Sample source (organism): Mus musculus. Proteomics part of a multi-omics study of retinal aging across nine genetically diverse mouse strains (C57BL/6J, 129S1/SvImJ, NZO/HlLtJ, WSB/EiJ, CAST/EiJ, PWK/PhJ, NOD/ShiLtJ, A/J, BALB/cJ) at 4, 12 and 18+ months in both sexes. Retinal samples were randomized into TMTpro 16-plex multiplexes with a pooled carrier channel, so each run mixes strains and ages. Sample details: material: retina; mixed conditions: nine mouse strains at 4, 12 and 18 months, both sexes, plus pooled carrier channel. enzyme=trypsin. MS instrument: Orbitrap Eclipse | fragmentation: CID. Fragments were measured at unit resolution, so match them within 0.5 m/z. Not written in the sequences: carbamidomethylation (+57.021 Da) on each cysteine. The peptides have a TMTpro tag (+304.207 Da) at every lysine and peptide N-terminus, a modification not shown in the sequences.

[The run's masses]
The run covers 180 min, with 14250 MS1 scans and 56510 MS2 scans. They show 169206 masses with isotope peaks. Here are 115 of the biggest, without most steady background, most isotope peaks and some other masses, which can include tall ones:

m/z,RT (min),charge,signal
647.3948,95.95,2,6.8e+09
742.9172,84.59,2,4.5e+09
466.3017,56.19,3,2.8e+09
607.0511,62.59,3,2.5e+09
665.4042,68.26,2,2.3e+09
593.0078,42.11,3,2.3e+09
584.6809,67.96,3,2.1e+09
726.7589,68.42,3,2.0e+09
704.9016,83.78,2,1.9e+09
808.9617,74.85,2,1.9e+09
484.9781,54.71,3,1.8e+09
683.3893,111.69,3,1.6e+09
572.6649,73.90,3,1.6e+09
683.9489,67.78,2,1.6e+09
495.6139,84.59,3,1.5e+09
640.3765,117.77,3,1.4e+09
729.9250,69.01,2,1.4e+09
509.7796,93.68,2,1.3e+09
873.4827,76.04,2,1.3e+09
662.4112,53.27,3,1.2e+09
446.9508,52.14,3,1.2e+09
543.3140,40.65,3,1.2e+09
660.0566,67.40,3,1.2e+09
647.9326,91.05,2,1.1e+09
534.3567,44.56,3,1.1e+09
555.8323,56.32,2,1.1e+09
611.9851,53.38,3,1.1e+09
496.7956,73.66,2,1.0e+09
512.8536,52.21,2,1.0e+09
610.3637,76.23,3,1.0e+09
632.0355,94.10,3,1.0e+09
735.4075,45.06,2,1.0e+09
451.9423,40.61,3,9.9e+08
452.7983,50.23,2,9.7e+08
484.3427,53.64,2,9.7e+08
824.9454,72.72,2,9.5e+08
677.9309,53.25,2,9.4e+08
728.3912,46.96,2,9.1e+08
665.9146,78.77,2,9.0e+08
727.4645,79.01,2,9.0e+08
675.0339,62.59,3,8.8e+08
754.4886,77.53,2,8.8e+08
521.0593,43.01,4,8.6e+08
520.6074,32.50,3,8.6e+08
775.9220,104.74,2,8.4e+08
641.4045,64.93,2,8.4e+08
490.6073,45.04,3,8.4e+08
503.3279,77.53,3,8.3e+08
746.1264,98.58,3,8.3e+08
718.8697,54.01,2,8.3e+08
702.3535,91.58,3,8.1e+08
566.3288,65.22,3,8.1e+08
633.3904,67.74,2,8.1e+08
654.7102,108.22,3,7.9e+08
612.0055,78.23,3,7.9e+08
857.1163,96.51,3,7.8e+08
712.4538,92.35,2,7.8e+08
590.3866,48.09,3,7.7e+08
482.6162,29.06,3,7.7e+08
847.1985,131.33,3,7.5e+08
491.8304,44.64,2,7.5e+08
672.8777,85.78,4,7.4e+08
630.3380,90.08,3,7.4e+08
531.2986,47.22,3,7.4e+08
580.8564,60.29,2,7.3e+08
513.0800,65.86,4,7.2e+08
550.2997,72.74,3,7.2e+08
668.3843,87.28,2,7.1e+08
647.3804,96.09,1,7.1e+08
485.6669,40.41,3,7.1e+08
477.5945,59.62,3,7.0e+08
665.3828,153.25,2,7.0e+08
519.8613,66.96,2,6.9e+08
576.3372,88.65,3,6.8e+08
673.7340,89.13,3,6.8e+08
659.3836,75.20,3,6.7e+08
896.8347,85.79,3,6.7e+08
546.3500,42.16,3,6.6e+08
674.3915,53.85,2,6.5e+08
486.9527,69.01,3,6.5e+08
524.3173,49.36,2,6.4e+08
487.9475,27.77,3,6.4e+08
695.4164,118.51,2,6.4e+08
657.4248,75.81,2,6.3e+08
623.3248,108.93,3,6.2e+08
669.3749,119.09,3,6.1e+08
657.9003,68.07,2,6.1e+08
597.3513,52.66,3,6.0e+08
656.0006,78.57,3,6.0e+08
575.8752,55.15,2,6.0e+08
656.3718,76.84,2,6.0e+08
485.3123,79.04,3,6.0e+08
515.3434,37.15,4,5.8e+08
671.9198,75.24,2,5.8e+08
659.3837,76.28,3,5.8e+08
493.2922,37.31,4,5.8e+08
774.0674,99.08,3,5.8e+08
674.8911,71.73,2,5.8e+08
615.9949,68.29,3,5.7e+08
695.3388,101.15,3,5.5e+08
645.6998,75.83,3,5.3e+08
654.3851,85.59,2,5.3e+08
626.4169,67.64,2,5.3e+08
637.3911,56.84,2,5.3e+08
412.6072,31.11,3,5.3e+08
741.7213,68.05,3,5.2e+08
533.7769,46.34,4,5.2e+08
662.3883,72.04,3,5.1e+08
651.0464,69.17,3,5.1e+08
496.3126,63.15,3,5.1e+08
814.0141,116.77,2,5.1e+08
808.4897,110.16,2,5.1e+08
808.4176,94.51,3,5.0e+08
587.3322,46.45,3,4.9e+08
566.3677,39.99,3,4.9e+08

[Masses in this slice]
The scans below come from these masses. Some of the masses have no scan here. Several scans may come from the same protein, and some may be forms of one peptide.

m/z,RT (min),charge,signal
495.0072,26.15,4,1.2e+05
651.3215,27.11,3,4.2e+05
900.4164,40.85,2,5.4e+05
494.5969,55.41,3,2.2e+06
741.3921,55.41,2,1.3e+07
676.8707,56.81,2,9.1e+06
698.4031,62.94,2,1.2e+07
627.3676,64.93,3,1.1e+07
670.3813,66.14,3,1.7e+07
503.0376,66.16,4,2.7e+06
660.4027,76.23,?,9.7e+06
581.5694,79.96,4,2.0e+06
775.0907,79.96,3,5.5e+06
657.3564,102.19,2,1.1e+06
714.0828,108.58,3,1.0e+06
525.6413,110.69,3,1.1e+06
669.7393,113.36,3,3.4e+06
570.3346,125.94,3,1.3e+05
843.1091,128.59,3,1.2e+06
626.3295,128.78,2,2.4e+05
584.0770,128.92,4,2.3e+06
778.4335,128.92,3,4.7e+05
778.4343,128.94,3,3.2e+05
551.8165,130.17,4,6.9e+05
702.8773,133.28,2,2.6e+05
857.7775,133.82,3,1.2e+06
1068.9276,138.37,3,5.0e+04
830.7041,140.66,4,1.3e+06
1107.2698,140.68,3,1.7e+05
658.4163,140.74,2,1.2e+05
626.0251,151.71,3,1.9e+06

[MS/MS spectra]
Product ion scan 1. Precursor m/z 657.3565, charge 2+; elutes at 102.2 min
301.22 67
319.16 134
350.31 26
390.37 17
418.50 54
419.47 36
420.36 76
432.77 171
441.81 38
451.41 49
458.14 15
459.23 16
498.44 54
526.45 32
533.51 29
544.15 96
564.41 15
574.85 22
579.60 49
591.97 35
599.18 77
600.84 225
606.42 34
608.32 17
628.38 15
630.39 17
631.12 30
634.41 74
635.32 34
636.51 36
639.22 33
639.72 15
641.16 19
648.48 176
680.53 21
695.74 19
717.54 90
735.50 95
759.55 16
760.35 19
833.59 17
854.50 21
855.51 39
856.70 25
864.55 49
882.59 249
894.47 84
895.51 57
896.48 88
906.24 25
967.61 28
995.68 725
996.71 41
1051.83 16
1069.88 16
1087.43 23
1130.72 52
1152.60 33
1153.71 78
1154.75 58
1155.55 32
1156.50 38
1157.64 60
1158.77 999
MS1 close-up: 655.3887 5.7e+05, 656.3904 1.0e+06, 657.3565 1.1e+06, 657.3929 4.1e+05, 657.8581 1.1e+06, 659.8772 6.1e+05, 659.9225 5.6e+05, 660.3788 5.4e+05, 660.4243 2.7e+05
Possible identities:
1. DLTTFLYH [confident]
Protein: Solute carrier family 12 member 5 (Slc12a5, Q91V14)
Ions assigned:
319.16,y2+
680.53,y5+
894.47,y7+
420.36,b1+
533.51,b2+
634.41,b3+
735.50,b4+
882.59,b5+
995.68,b6+
1158.77,b7+
301.22,y2-H2O+
717.54,b4-H2O+
864.55,b5-H2O+
606.42,a3+
1130.72,a7+
648.48,prec-H2O++
635.32,b3+ isotope
895.51,y7+ isotope
996.71,b6+ isotope

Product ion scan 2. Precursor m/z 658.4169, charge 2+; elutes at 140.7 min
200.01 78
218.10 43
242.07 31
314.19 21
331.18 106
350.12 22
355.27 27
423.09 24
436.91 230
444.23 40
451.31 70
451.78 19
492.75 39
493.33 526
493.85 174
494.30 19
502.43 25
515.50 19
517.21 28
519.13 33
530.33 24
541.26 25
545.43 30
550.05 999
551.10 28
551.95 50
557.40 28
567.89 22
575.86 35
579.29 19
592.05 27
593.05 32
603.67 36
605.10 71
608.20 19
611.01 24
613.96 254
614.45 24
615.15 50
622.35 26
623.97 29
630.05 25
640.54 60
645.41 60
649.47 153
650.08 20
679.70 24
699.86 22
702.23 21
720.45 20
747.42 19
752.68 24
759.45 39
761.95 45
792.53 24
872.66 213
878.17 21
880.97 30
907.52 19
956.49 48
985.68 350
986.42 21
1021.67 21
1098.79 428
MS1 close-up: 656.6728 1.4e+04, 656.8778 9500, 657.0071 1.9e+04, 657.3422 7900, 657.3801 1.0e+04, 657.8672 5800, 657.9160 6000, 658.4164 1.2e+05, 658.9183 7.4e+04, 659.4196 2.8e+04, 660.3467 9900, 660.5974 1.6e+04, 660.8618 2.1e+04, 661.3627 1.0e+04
Possible identities:
1. LNLGGLLLQA [confident]
Protein: WD repeat-containing protein 48 (Wdr48, Q8BH57)
Ions assigned:
218.10,y2+
331.18,y3+
444.23,y4+
557.40,y5+
614.45,y6+
645.41,b3+
759.45,b5+
872.66,b6+
985.68,b7+
1098.79,b8+
200.01,y2-H2O+
314.19,y3-NH3+
649.47,prec-H2O++

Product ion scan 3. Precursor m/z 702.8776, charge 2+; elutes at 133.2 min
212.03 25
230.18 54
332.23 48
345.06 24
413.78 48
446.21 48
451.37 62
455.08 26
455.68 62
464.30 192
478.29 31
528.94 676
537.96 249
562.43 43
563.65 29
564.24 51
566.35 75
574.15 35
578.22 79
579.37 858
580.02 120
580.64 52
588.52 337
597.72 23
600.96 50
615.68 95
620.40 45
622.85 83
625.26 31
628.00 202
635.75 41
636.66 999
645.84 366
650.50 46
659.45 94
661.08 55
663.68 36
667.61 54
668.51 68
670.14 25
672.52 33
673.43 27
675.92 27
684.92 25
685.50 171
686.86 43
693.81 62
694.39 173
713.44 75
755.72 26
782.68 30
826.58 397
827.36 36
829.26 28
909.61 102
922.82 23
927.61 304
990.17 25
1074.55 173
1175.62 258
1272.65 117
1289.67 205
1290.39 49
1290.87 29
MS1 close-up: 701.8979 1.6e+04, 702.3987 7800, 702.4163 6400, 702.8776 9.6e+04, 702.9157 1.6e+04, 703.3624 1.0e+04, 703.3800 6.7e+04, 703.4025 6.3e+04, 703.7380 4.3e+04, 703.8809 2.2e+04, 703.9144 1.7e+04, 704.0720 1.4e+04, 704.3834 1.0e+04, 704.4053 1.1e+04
Possible identities:
1. GFGFITFTNP [confident]
Protein: RNA-binding protein 3 (Rbm3, O89086)
Ions assigned:
230.18,y2+
478.29,y4+
579.37,y5+
566.35,b3+
713.44,b4+
826.58,b5+
927.61,b6+
1074.55,b7+
1175.62,b8+
1289.67,b9+
562.43,y5-NH3+
909.61,b6-H2O+
1272.65,b9-NH3+
685.50,a4+

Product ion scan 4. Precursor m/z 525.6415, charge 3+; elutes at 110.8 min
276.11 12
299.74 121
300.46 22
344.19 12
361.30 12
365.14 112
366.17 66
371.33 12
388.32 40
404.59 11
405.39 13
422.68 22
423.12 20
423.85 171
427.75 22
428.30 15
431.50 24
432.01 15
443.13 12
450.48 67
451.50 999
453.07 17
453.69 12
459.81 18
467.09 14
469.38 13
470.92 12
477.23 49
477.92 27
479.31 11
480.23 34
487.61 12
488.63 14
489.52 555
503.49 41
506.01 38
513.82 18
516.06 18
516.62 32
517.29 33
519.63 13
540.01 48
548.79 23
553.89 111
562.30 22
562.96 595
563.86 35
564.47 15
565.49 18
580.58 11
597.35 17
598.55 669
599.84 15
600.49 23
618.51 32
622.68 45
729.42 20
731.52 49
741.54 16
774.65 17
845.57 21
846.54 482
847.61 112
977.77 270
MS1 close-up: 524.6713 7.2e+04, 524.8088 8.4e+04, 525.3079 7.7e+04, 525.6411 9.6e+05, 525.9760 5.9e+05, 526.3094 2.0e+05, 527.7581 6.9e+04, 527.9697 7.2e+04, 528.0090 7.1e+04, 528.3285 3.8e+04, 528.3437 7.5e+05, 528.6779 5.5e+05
Possible identities:
1. VVDLDMFK [confident]
Protein: Prolyl endopeptidase-like (Prepl, Q8C167)
Ions assigned:
451.50,y1+
598.55,y2+
299.74,y2++
365.14,y3++
503.49,b2+
618.51,b3+
731.52,b4+
846.54,b5+
423.85,b5++
977.77,b6+
489.52,b6++
562.96,b7++
600.49,b3-H2O+
553.89,b7-H2O++
847.61,b5+ isotope

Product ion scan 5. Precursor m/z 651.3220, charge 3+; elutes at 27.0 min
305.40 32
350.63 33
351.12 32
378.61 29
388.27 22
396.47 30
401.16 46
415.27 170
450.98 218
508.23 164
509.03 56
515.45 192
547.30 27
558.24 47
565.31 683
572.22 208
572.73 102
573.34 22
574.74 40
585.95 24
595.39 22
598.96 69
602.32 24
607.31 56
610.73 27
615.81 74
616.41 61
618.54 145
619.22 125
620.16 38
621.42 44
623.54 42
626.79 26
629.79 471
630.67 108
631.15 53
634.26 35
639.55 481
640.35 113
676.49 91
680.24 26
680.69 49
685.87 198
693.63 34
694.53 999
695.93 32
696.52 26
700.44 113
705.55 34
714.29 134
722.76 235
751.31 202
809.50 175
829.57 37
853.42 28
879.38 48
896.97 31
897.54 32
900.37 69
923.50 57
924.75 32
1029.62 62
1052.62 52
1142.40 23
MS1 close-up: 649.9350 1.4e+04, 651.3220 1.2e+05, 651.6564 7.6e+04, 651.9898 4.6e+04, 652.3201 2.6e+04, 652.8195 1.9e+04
Possible identities:
1. EHEEAENN(+0.98)EGGK [probable]
Protein: Solute carrier family 12 member 5 (Slc12a5, Q91V14)
Ions assigned:
508.23,y2+
565.31,y3+
809.50,y5+
923.50,y6+
1052.62,y7+
626.79,y9++
700.44,b3+
829.57,b4+
415.27,b4++
900.37,b5+
450.98,b5++
1029.62,b6+
515.45,b6++
572.22,b7++
629.79,b8++
722.76,b10++
676.49,y4-H2O+
694.53,y4+ or b9++
714.29,b10-NH3++ or b10-H2O++
509.03,y2+ isotope

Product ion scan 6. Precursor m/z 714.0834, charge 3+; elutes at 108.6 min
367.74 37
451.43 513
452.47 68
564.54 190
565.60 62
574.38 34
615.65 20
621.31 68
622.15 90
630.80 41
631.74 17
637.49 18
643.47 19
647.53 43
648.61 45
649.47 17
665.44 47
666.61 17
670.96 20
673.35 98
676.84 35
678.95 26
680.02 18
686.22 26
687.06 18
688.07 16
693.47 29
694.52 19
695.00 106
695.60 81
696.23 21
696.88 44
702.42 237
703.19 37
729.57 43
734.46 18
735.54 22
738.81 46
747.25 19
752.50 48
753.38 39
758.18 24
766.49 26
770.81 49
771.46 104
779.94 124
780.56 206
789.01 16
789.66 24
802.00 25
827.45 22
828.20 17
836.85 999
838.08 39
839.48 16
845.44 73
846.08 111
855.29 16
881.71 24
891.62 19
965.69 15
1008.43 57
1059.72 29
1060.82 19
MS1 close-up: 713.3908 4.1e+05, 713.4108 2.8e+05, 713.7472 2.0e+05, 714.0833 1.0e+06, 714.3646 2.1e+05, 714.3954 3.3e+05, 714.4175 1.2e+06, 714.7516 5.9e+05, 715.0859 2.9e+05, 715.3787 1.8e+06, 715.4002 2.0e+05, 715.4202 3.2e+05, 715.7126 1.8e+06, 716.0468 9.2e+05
Possible identities:
1. TPVTNLESLESTLK [confident]
Protein: Retinol dehydrogenase 5 (Rdh5, O55240)
Ions assigned:
451.43,y1+
564.54,y2+
665.44,y3+
752.50,y4+
881.71,y5+
1059.72,b7+
695.00,b10++
647.53,y3-H2O+
735.54,y4-NH3+
779.94,b12-H2O++
836.85,b13-H2O++
452.47,y1+ isotope
565.60,y2+ isotope
666.61,y3+ isotope
1060.82,b7+ isotope

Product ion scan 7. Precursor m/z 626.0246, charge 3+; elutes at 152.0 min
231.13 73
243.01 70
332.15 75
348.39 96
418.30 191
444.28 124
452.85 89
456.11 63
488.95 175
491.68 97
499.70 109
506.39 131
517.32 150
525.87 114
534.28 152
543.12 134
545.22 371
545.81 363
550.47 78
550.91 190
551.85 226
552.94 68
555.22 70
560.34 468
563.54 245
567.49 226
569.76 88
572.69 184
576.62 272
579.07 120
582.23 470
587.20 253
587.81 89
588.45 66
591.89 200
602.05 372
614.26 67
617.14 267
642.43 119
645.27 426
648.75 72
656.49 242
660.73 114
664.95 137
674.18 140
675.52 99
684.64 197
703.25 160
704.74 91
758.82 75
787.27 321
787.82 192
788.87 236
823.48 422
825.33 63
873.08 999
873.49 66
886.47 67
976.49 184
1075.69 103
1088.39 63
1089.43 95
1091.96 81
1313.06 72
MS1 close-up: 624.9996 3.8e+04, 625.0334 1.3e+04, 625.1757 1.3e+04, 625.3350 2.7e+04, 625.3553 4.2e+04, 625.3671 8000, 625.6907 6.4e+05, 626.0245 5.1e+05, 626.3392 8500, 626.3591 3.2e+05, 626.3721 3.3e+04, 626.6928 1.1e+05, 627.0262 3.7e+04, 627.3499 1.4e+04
Possible identities:
1. LELSDNIISGGLEVL [probable]
Protein: Acidic leucine-rich nuclear phosphoprotein 32 family member E (Anp32e, P97822)
Ions assigned:
231.13,y2+
587.20,y6+
787.27,y8+
418.30,b1+
976.49,b6+
488.95,b6++
1089.43,b7+
545.22,b7++
602.05,b8++
645.27,b9++
758.82,b12++
823.48,b13++
873.08,b14++
642.43,b3-H2O+
664.95,b10-H2O++
674.18,b10++ or y7+

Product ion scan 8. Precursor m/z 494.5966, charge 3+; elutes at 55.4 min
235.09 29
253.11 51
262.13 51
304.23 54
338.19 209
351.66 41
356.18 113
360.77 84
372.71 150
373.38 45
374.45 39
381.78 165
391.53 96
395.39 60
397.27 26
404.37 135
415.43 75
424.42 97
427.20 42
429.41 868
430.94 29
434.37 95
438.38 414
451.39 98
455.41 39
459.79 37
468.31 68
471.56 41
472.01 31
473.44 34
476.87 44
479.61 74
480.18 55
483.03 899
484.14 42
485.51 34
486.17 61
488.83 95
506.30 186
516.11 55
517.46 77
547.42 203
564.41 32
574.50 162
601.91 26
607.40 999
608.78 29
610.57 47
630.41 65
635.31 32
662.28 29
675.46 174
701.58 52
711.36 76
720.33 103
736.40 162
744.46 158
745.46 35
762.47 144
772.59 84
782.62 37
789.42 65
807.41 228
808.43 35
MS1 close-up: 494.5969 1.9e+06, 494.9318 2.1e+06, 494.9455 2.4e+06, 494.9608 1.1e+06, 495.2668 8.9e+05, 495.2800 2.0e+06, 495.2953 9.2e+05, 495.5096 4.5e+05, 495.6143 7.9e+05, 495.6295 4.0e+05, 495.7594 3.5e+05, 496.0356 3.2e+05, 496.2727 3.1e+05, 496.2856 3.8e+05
Possible identities:
1. EIQSITDESR [confident]
Protein: Solute carrier family 12 member 5 (Slc12a5, Q91V14)
Ions assigned:
262.13,y2+
506.30,y4+
607.40,y5+
304.23,y5++
720.33,y6+
360.77,y6++
807.41,y7+
404.37,y7++
468.31,y8++
434.37,b1+
547.42,b2+
675.46,b3+
762.47,b4+
438.38,b5++
744.46,b4-H2O+
429.41,b5-H2O++
808.43,y7+ isotope

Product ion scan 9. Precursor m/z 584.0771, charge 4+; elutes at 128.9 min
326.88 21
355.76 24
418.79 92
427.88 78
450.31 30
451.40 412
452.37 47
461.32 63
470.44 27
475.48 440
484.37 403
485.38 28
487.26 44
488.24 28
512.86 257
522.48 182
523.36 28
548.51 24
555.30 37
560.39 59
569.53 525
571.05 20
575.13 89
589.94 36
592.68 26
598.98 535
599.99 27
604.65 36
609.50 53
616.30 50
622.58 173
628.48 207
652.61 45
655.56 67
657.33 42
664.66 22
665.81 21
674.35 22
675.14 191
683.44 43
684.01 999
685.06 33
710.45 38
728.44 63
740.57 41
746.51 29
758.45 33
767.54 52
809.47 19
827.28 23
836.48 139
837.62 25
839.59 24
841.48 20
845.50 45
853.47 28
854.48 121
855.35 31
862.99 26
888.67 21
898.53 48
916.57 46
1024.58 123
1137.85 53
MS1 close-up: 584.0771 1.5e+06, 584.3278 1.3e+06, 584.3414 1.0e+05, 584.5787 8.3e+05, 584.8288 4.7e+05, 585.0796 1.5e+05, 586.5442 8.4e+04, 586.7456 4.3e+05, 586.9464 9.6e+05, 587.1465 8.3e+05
Possible identities:
1. EFADSLGIPFLETSAK [confident]
Protein: Ras-related protein Rab-1A (Rab1a, P62821)
Ions assigned:
451.40,y1+
522.48,y2+
609.50,y3+
710.45,y4+
839.59,y5+
598.98,y8++
655.56,y9++
684.01,y10++
740.57,y11++
652.61,b3+
767.54,b4+
854.48,b5+
484.37,b6++
1024.58,b7+
512.86,b7++
1137.85,b8+
569.53,b8++
675.14,y10-H2O++
836.48,b5-H2O+
452.37,y1+ isotope
523.36,y2+ isotope
837.62,b5-H2O+ isotope
855.35,b5+ isotope

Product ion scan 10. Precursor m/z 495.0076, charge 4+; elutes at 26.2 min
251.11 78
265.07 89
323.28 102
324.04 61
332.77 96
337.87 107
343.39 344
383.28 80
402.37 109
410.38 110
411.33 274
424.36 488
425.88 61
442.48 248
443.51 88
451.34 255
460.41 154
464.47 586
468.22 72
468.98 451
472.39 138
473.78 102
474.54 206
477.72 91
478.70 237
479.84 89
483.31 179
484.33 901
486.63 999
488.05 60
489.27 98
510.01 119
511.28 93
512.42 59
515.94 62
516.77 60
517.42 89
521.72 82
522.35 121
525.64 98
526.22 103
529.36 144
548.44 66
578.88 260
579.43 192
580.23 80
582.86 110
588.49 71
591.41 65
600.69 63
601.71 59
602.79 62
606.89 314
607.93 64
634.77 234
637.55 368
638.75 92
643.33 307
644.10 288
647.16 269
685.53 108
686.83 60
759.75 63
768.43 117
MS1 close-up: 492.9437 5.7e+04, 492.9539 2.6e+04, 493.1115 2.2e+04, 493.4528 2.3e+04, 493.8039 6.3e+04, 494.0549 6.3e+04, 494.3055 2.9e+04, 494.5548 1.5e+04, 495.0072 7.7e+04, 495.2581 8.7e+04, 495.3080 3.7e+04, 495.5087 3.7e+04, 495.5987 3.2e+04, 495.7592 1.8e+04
Possible identities:
1. HSYENDGGQPHK [confident]
Protein: Nuclear cap-binding protein subunit 1 (Ncbp1, Q3UYV9)
Ions assigned:
451.34,y1+
588.49,y2+
685.53,y3+
343.39,y3++
464.47,y6++
578.88,y8++
643.33,y9++
768.43,y11++
442.48,b1+
529.36,b2+
411.33,b4++
582.86,b8++
647.16,b9++
511.28,b2-H2O+
443.51,b1+ isotope

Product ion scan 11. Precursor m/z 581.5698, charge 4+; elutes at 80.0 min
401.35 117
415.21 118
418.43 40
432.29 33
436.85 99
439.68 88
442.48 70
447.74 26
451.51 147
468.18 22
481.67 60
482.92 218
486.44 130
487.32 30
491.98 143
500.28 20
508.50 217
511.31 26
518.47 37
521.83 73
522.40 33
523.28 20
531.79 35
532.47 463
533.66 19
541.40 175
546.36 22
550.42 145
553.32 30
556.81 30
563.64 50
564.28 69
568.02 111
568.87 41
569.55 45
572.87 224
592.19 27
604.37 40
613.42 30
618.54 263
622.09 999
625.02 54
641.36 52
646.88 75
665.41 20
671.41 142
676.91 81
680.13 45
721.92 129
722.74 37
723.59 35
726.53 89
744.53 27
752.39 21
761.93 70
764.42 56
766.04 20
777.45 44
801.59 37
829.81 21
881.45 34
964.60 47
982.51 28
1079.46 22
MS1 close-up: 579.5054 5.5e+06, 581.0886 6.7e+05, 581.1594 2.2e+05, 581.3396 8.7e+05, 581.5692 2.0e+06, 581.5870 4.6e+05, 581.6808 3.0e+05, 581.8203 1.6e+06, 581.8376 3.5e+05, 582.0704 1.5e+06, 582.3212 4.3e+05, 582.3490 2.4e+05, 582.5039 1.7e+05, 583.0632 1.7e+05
Possible identities:
1. ICSSETVAEAVANHVK [confident]
Protein: Interphotoreceptor matrix proteoglycan 2 (Impg2, Q80XH2)
Ions assigned:
451.51,y1+
550.42,y2+
801.59,y4+
401.35,y4++
436.85,y5++
486.44,y6++
622.09,y9++
415.21,y9+++
671.41,y10++
721.92,y11++
418.43,b1+
665.41,b3+
752.39,b4+
881.45,b5+
982.51,b6+
491.98,b6++
541.40,b7++
676.91,b10++
726.53,b11++
532.47,y2-H2O+
568.02,b8-H2O++
533.66,y2-H2O+ isotope

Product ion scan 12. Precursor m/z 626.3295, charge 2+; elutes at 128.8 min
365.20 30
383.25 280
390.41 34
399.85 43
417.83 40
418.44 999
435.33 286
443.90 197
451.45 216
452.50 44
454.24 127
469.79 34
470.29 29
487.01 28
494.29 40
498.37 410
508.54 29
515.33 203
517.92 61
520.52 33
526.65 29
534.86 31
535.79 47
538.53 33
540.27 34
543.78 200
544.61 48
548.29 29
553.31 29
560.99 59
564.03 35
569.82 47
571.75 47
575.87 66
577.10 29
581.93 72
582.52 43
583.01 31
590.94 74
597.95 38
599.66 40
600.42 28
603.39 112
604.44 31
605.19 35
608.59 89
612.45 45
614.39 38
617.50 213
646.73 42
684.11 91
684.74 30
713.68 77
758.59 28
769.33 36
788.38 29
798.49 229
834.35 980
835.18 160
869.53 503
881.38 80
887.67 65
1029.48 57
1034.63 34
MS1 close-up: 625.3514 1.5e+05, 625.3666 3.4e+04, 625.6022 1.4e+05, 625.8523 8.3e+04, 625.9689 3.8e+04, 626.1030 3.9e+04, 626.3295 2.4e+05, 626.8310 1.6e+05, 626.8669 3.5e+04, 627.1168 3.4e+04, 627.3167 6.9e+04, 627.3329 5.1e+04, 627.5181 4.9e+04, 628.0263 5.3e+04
Possible identities:
1. LPPWACGF [confident]
Protein: Prolyl endopeptidase-like (Prepl, Q8C167)
Ions assigned:
383.25,y3+
454.24,y4+
834.35,y7+
418.44,b1+
515.33,b2+
612.45,b3+
798.49,b4+
869.53,b5+
1029.48,b6+
365.20,y3-H2O+
617.50,prec-H2O++
835.18,y7+ isotope

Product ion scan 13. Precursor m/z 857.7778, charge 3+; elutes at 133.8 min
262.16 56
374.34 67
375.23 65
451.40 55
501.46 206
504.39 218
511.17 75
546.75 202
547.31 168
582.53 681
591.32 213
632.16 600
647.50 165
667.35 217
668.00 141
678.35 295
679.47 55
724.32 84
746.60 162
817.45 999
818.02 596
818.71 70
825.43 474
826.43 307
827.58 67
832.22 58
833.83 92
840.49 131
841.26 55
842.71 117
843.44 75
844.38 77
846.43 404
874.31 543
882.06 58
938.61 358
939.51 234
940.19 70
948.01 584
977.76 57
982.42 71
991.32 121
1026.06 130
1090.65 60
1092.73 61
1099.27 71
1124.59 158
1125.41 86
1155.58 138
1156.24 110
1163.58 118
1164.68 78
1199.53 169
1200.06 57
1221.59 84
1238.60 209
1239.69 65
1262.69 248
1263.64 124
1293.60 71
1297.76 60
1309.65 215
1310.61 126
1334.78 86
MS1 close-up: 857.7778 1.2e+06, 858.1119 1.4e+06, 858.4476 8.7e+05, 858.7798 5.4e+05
Possible identities:
1. TQIVDCAAVANWIFSSELSR [confident]
Protein: Nuclear cap-binding protein subunit 1 (Ncbp1, Q3UYV9)
Ions assigned:
262.16,y2+
504.39,y4+
591.32,y5+
678.35,y6+
825.43,y7+
1124.59,y9+
1238.60,y10+
1309.65,y11+
647.50,b3+
746.60,b4+
1092.73,b7+
1163.58,b8+
582.53,b8++
1262.69,b9+
667.35,b10++
724.32,b11++
817.45,b12++
874.31,b13++
991.32,b15++
1099.27,b17++
1155.58,b18++
1199.53,b19++
1221.59,y10-NH3+
843.44,b5-H2O+
938.61,y8+ or b14-H2O++
679.47,y6+ isotope
826.43,y7+ isotope
1125.41,y9+ isotope
1164.68,b8+ isotope
1239.69,y10+ isotope
1263.64,b9+ isotope
1310.61,y11+ isotope

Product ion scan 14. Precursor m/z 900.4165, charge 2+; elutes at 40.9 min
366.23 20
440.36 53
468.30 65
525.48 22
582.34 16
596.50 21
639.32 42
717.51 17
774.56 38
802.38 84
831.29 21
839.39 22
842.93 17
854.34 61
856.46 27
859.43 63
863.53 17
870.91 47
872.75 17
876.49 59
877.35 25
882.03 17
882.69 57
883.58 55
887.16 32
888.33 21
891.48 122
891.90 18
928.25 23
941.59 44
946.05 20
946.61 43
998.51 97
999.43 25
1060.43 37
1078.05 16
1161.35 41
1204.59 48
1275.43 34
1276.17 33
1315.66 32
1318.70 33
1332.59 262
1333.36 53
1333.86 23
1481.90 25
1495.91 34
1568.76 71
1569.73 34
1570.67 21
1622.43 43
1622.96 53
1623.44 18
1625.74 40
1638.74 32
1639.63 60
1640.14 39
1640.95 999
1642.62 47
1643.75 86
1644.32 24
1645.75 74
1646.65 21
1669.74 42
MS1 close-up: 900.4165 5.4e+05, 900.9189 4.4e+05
Possible identities:
1. YGGGYGSGGGSGGYGSR [confident]
Protein: Heterogeneous nuclear ribonucleoprotein A3 (Hnrnpa3, Q8BG05)
Ions assigned:
854.34,y10+
998.51,y12+
1332.59,y16+
468.30,b1+
582.34,b3+
639.32,b4+
802.38,b5+
859.43,b6+
946.61,b7+
1060.43,b9+
1204.59,b11+
1318.70,b13+
1625.74,b16+
440.36,a1+
774.56,a5+
891.48,prec-H2O++
999.43,y12+ isotope

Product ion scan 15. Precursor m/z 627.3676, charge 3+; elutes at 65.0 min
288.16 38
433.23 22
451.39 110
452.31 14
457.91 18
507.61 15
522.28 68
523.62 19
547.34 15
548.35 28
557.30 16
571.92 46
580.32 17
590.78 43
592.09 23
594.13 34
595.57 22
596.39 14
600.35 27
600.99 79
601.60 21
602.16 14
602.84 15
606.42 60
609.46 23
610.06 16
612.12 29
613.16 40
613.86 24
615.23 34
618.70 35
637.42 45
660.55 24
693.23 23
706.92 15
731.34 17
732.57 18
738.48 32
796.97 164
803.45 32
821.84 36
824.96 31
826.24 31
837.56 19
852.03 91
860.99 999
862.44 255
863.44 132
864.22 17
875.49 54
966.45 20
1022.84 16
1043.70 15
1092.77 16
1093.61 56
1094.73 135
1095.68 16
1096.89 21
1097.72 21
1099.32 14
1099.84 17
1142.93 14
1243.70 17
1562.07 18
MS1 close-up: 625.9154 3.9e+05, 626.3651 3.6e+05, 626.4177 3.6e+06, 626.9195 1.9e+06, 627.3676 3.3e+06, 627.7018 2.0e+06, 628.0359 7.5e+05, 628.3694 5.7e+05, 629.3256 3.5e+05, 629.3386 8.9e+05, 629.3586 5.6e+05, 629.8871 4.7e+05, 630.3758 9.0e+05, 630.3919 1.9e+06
Possible identities:
1. LRPNEEVTWK [probable]
Protein: NADH dehydrogenase [ubiquinone] 1 beta subcomplex subunit 1 (Ndufb1, P0DN34)
Ions assigned:
451.39,y1+
637.42,y2+
738.48,y3+
966.45,y5+
548.35,y6++
1043.70,b6+
522.28,b6++
571.92,b7++
1243.70,b8+
452.31,y1+ isotope

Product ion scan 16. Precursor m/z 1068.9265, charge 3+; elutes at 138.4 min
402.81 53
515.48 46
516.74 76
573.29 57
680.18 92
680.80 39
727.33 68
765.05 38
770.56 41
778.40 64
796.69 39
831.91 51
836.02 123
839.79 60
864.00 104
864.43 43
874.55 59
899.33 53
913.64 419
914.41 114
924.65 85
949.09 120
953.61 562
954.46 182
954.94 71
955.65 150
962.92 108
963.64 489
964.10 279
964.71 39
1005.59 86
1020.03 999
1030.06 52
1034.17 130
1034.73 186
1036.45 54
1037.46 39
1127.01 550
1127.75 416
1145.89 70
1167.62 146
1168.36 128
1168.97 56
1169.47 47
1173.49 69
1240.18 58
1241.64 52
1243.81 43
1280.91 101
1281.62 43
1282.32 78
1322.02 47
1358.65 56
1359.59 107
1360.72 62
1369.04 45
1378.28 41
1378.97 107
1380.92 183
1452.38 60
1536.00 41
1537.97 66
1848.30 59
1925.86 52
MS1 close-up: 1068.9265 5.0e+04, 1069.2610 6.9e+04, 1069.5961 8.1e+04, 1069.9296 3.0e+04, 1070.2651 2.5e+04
Possible identities:
1. FVDHIDLVDPVDGVVLVDPEYLK [confident]
Protein: Beta-arrestin-1 (Arrb1, Q8BWG8)
Ions assigned:
727.33,y3+
953.61,y5+
1167.62,y7+
1280.91,y8+
1536.00,y11+
1243.81,b8+
1358.65,b9+
680.18,b9++
864.00,b13++
913.64,b14++
962.92,b15++
1020.03,b16++
1127.01,b18++
954.46,y5+ isotope

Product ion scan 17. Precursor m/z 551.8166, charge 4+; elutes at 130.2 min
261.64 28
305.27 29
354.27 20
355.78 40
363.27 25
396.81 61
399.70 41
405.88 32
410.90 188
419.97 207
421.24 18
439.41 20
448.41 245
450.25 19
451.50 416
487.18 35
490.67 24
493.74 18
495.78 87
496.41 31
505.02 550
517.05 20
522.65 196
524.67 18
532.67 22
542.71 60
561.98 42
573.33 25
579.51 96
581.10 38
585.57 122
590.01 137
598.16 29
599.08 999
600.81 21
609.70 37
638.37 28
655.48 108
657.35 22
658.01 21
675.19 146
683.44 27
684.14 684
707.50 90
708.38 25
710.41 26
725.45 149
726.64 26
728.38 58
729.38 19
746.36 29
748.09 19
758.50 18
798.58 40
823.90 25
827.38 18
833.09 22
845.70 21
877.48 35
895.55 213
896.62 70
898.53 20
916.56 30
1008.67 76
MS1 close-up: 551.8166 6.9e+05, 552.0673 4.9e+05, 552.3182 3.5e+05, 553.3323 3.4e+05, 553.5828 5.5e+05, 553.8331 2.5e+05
Compared with scan 9, the neutral mass is about 129.04 Da lighter. Shared peaks include that scan's y1+, y8++, y9++ and y10++. Shifted by that mass, divided by the ion's charge: scan 9's b4+ to 638.37 (b3+ here), b5+ to 725.45 (b4+ here), b6++ to 419.97 (b5++ here), b7+ to 895.55 (b6+ here), b7++ to 448.41 (b6++ here).
Possible identities:
1. FADSLGIPFLETSAK [confident]
Protein: Ras-related protein Rab-1A (Rab1a, P62821)
Ions assigned:
451.50,y1+
305.27,y3++
355.78,y4++
599.08,y8++
655.48,y9++
684.14,y10++
638.37,b3+
725.45,b4+
419.97,b5++
895.55,b6+
448.41,b6++
1008.67,b7+
505.02,b7++
798.58,b12++
590.01,y8-H2O++
707.50,b4-H2O+
495.78,b7-H2O++
675.19,y10-H2O++ or b10-NH3++
708.38,b4-H2O+ isotope
726.64,b4+ isotope
896.62,b6+ isotope

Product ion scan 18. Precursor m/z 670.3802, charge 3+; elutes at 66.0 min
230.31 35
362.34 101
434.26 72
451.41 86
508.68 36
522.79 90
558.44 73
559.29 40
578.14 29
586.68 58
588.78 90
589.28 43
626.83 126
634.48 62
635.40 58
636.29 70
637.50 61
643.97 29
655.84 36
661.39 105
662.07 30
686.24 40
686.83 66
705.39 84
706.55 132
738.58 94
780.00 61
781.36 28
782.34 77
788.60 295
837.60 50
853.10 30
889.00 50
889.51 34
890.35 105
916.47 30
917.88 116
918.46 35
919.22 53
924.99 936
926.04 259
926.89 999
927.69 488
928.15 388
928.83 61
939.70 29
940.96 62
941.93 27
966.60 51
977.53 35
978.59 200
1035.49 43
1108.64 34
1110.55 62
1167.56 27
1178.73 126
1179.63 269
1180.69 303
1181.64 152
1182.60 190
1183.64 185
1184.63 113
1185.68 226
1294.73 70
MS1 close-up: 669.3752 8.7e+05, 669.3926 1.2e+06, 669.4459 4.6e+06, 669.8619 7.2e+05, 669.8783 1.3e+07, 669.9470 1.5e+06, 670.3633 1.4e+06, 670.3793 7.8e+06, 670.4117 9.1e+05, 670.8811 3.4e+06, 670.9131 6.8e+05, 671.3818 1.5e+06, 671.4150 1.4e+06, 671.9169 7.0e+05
Against scan 15, the neutral mass is about 129.04 Da heavier. Recurring here: scan 15's y1+, y3+ and y5+. Moved by the same mass, divided by the ion's charge: that scan's b7++ to 636.29 (b8++ here).
Possible identities:
1. ELRPNEEVTWK [probable]
Protein: NADH dehydrogenase [ubiquinone] 1 beta subcomplex subunit 1 (Ndufb1, P0DN34)
Ions assigned:
451.41,y1+
738.58,y3+
837.60,y4+
966.60,y5+
788.60,y10++
522.79,b6++
636.29,b8++
686.83,b9++

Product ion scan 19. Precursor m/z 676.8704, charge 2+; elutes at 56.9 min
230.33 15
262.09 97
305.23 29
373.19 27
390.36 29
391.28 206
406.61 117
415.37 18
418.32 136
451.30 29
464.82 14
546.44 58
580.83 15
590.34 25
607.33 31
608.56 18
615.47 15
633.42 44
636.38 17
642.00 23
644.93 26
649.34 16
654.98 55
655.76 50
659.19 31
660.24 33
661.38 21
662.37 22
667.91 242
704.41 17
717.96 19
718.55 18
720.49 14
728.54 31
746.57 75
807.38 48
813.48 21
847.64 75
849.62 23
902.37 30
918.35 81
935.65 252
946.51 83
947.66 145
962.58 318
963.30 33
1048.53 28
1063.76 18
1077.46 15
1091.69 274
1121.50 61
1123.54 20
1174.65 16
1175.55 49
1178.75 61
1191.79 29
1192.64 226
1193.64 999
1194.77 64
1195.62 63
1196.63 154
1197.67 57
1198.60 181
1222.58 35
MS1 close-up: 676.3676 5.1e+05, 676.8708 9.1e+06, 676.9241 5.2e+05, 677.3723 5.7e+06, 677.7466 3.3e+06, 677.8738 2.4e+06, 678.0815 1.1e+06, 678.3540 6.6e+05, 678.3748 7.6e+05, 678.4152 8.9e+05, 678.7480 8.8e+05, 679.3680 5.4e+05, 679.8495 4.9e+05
Against scan 8, the neutral mass is about 129.04 Da lighter. The peaks in common include scan 8's y2+, y5+ and y7+. Shifted by that mass: that scan's b2+ to 418.32 (b1+ here), b3+ to 546.44 (b2+ here), b4+ to 633.42 (b3+ here).
Possible identities:
1. IQSITDESR [confident]
Protein: Solute carrier family 12 member 5 (Slc12a5, Q91V14)
Ions assigned:
262.09,y2+
391.28,y3+
607.33,y5+
807.38,y7+
935.65,y8+
418.32,b1+
546.44,b2+
633.42,b3+
746.57,b4+
847.64,b5+
962.58,b6+
1091.69,b7+
1178.75,b8+
373.19,y3-H2O+
590.34,y5-NH3+
615.47,b3-H2O+
728.54,b4-H2O+
390.36,a1+
667.91,prec-H2O++

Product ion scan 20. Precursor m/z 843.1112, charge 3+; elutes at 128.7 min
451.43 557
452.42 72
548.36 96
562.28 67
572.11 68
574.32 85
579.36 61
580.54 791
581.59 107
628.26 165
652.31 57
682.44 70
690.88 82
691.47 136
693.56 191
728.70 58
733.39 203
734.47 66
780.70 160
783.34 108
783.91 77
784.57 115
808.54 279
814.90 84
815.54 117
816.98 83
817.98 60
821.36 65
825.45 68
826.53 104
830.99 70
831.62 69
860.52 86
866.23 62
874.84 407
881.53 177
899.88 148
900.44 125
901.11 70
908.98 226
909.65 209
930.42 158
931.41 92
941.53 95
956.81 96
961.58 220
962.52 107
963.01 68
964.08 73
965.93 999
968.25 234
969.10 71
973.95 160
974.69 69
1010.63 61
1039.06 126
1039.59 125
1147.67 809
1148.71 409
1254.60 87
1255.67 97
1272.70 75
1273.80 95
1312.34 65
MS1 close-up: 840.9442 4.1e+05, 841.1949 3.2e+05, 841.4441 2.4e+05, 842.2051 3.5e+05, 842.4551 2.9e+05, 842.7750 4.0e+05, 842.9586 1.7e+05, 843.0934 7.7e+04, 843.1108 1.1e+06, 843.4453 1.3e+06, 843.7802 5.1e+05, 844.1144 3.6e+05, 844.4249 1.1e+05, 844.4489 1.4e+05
Possible identities:
1. DVDVIDWPWSETSLEK [confident]
Protein: Interphotoreceptor matrix proteoglycan 2 (Impg2, Q80XH2)
Ions assigned:
451.43,y1+
580.54,y2+
693.56,y3+
780.70,y4+
881.53,y5+
1010.63,y6+
690.88,y9++
783.91,y10++
733.39,b4+
961.58,b6+
1147.67,b7+
874.84,b12++
974.69,b14++
1039.06,b15++
908.98,b13-H2O++
965.93,b14-H2O++
452.42,y1+ isotope
581.59,y2+ isotope
734.47,b4+ isotope
962.52,b6+ isotope
1148.71,b7+ isotope

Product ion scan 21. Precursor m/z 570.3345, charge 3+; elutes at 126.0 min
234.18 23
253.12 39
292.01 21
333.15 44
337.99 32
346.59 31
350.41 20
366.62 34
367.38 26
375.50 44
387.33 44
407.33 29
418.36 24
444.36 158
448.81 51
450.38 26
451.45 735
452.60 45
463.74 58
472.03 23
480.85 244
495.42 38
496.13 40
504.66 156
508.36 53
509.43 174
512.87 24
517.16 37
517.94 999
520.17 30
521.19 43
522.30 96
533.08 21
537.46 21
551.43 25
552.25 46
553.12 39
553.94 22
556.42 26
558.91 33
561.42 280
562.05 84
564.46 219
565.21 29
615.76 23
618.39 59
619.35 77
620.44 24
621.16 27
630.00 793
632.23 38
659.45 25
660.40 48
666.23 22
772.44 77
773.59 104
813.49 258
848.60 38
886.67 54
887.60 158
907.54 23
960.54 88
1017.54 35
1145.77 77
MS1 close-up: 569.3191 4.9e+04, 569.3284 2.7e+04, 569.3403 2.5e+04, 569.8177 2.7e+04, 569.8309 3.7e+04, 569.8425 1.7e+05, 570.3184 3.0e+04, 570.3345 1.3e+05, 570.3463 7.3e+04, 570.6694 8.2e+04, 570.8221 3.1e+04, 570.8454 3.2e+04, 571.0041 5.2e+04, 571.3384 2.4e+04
Possible identities:
1. VFDFFGQIK [confident]
Protein: E3 ubiquitin-protein ligase NHLRC1 (Nhlrc1, Q8BR37)
Ions assigned:
451.45,y1+
564.46,y2+
448.81,y5++
522.30,y6++
551.43,b2+
813.49,b4+
407.33,b4++
960.54,b5+
480.85,b5++
1017.54,b6+
509.43,b6++
1145.77,b7+
630.00,b8++
452.60,y1+ isotope

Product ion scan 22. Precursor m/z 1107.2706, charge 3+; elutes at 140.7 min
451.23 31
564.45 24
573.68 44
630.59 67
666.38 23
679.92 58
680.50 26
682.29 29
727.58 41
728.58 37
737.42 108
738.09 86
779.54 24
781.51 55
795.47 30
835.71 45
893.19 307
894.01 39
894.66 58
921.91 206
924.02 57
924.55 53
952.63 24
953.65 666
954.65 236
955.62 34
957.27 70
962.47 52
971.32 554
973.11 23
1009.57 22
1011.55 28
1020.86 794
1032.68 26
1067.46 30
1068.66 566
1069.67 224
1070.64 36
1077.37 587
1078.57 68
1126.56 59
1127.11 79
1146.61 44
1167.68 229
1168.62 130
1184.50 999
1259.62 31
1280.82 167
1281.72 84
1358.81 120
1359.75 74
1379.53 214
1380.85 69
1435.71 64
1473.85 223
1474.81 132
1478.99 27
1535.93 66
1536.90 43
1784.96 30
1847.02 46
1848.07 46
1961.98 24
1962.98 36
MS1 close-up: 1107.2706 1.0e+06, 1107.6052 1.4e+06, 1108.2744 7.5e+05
Relative to scan 16, this peptide measures about 115.03 Da heavier. Recurring here: that scan's y3+, y5+, y7+, y8+ and y11+. Moved by the same mass, divided by the ion's charge: scan 16's b8+ to 1358.81 (b9+ here), b9+ to 1473.85 (b10+ here), b9++ to 737.42 (b10++ here), b13++ to 921.91 (b14++ here), b14++ to 971.32 (b15++ here).
Possible identities:
1. DFVDHIDLVDPVDGVVLVDPEYLK [confident]
Protein: Beta-arrestin-1 (Arrb1, Q8BWG8)
Ions assigned:
564.45,y2+
727.58,y3+
953.65,y5+
1068.66,y6+
1167.68,y7+
1280.82,y8+
1478.99,y10+
1535.93,y11+
1847.02,y14+
924.02,y14++
666.38,b3+
781.51,b4+
1146.61,b7+
1259.62,b8+
630.59,b8++
1358.81,b9+
679.92,b9++
1473.85,b10+
737.42,b10++
835.71,b12++
1784.96,b13+
893.19,b13++
921.91,b14++
971.32,b15++
1020.86,b16++
1077.37,b17++
1184.50,b19++
1011.55,b16-H2O++
954.65,y5+ isotope
1069.67,y6+ isotope
1168.62,y7+ isotope
1281.72,y8+ isotope
1359.75,b9+ isotope
1474.81,b10+ isotope
1536.90,y11+ isotope
1848.07,y14+ isotope

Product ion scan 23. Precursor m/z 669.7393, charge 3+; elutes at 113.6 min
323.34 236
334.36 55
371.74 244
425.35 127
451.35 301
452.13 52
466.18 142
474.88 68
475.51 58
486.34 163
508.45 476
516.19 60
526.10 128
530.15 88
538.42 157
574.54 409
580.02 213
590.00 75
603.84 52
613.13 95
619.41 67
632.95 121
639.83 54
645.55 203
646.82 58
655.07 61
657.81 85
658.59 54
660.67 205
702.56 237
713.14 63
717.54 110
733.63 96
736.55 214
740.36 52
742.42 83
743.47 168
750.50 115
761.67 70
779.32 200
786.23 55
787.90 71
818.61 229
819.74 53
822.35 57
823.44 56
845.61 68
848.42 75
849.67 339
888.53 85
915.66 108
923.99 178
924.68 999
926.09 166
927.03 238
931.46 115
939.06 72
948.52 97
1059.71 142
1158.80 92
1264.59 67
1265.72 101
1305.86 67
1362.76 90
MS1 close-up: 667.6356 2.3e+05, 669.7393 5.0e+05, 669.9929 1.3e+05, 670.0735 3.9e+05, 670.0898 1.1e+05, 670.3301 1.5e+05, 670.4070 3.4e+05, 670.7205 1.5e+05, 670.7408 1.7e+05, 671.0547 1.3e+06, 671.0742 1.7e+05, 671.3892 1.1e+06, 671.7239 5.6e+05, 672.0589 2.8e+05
Possible identities:
1. GIVPFLQVFGHGK [confident]
Protein: Solute carrier family 12 member 5 (Slc12a5, Q91V14)
Ions assigned:
451.35,y1+
508.45,y2+
645.55,y3+
323.34,y3++
702.56,y4+
849.67,y5+
425.35,y5++
948.52,y6+
474.88,y6++
717.54,y10++
475.51,b2+
574.54,b3+
818.61,b5+
1059.71,b7+
1158.80,b8+
580.02,b8++
1305.86,b9+
750.50,b11++
779.32,b12++
334.36,a1+
819.74,b5+ isotope

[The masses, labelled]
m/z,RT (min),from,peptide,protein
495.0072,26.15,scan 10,HSYENDGGQPHK,Ncbp1
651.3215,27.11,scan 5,EHEEAENN(+0.98)EGGK,Slc12a5
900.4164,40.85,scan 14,YGGGYGSGGGSGGYGSR,Hnrnpa3
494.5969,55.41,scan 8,EIQSITDESR,Slc12a5
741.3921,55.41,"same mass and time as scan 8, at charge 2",EIQSITDESR,Slc12a5
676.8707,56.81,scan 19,IQSITDESR,Slc12a5
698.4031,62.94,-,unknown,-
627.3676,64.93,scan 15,LRPNEEVTWK,Ndufb1
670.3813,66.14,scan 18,ELRPNEEVTWK,Ndufb1
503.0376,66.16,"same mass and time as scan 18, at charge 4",ELRPNEEVTWK,Ndufb1
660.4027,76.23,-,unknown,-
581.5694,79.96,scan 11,ICSSETVAEAVANHVK,Impg2
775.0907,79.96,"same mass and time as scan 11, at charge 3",ICSSETVAEAVANHVK,Impg2
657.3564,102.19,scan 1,DLTTFLYH,Slc12a5
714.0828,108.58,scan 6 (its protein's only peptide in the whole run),TPVTNLESLESTLK,Rdh5 (rests on one peptide)
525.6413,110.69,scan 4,VVDLDMFK,Prepl
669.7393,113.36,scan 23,GIVPFLQVFGHGK,Slc12a5
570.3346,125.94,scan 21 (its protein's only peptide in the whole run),VFDFFGQIK,Nhlrc1 (rests on one peptide)
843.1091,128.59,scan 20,DVDVIDWPWSETSLEK,Impg2
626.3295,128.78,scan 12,LPPWACGF,Prepl
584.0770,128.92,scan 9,EFADSLGIPFLETSAK,Rab1a
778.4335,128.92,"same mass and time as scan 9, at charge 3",EFADSLGIPFLETSAK,Rab1a
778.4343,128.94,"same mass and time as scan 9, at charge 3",EFADSLGIPFLETSAK,Rab1a
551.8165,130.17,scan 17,FADSLGIPFLETSAK,Rab1a
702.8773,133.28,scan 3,GFGFITFTNP,Rbm3
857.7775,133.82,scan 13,TQIVDCAAVANWIFSSELSR,Ncbp1
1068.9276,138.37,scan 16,FVDHIDLVDPVDGVVLVDPEYLK,Arrb1
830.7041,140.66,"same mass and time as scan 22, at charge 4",DFVDHIDLVDPVDGVVLVDPEYLK,Arrb1
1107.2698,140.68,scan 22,DFVDHIDLVDPVDGVVLVDPEYLK,Arrb1
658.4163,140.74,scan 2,LNLGGLLLQA,Wdr48
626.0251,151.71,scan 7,LELSDNIISGGLEVL,Anp32e

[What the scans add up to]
- Scans 1, 5, 8, 19 and 23: 5 peptides of Solute carrier family 12 member 5 (Slc12a5, Q91V14). These scans cover residues 100-111, 540-552, 897-904 and 952-961 of its 1138 residues.
- Scans 4 and 12: 2 peptides of Prolyl endopeptidase-like (Prepl, Q8C167). These scans cover residues 347-354 and 384-391 of its 725 residues.
- Scans 9 and 17: 2 peptides of Ras-related protein Rab-1A (Rab1a, P62821). These scans cover residues 141-156 of its 205 residues.
- Scans 10 and 13: 2 peptides of Nuclear cap-binding protein subunit 1 (Ncbp1, Q3UYV9). These scans cover residues 6-17 and 611-630 of its 790 residues.
- Scans 11 and 20: 2 peptides of Interphotoreceptor matrix proteoglycan 2 (Impg2, Q80XH2). These scans cover residues 84-99 and 615-630 of its 1243 residues.
- Scans 15 and 18: 2 peptides of NADH dehydrogenase [ubiquinone] 1 beta subcomplex subunit 1 (Ndufb1, P0DN34). These scans cover residues 47-57 of its 57 residues.
- Scans 16 and 22: 2 peptides of Beta-arrestin-1 (Arrb1, Q8BWG8). These scans cover residues 26-49 of its 418 residues.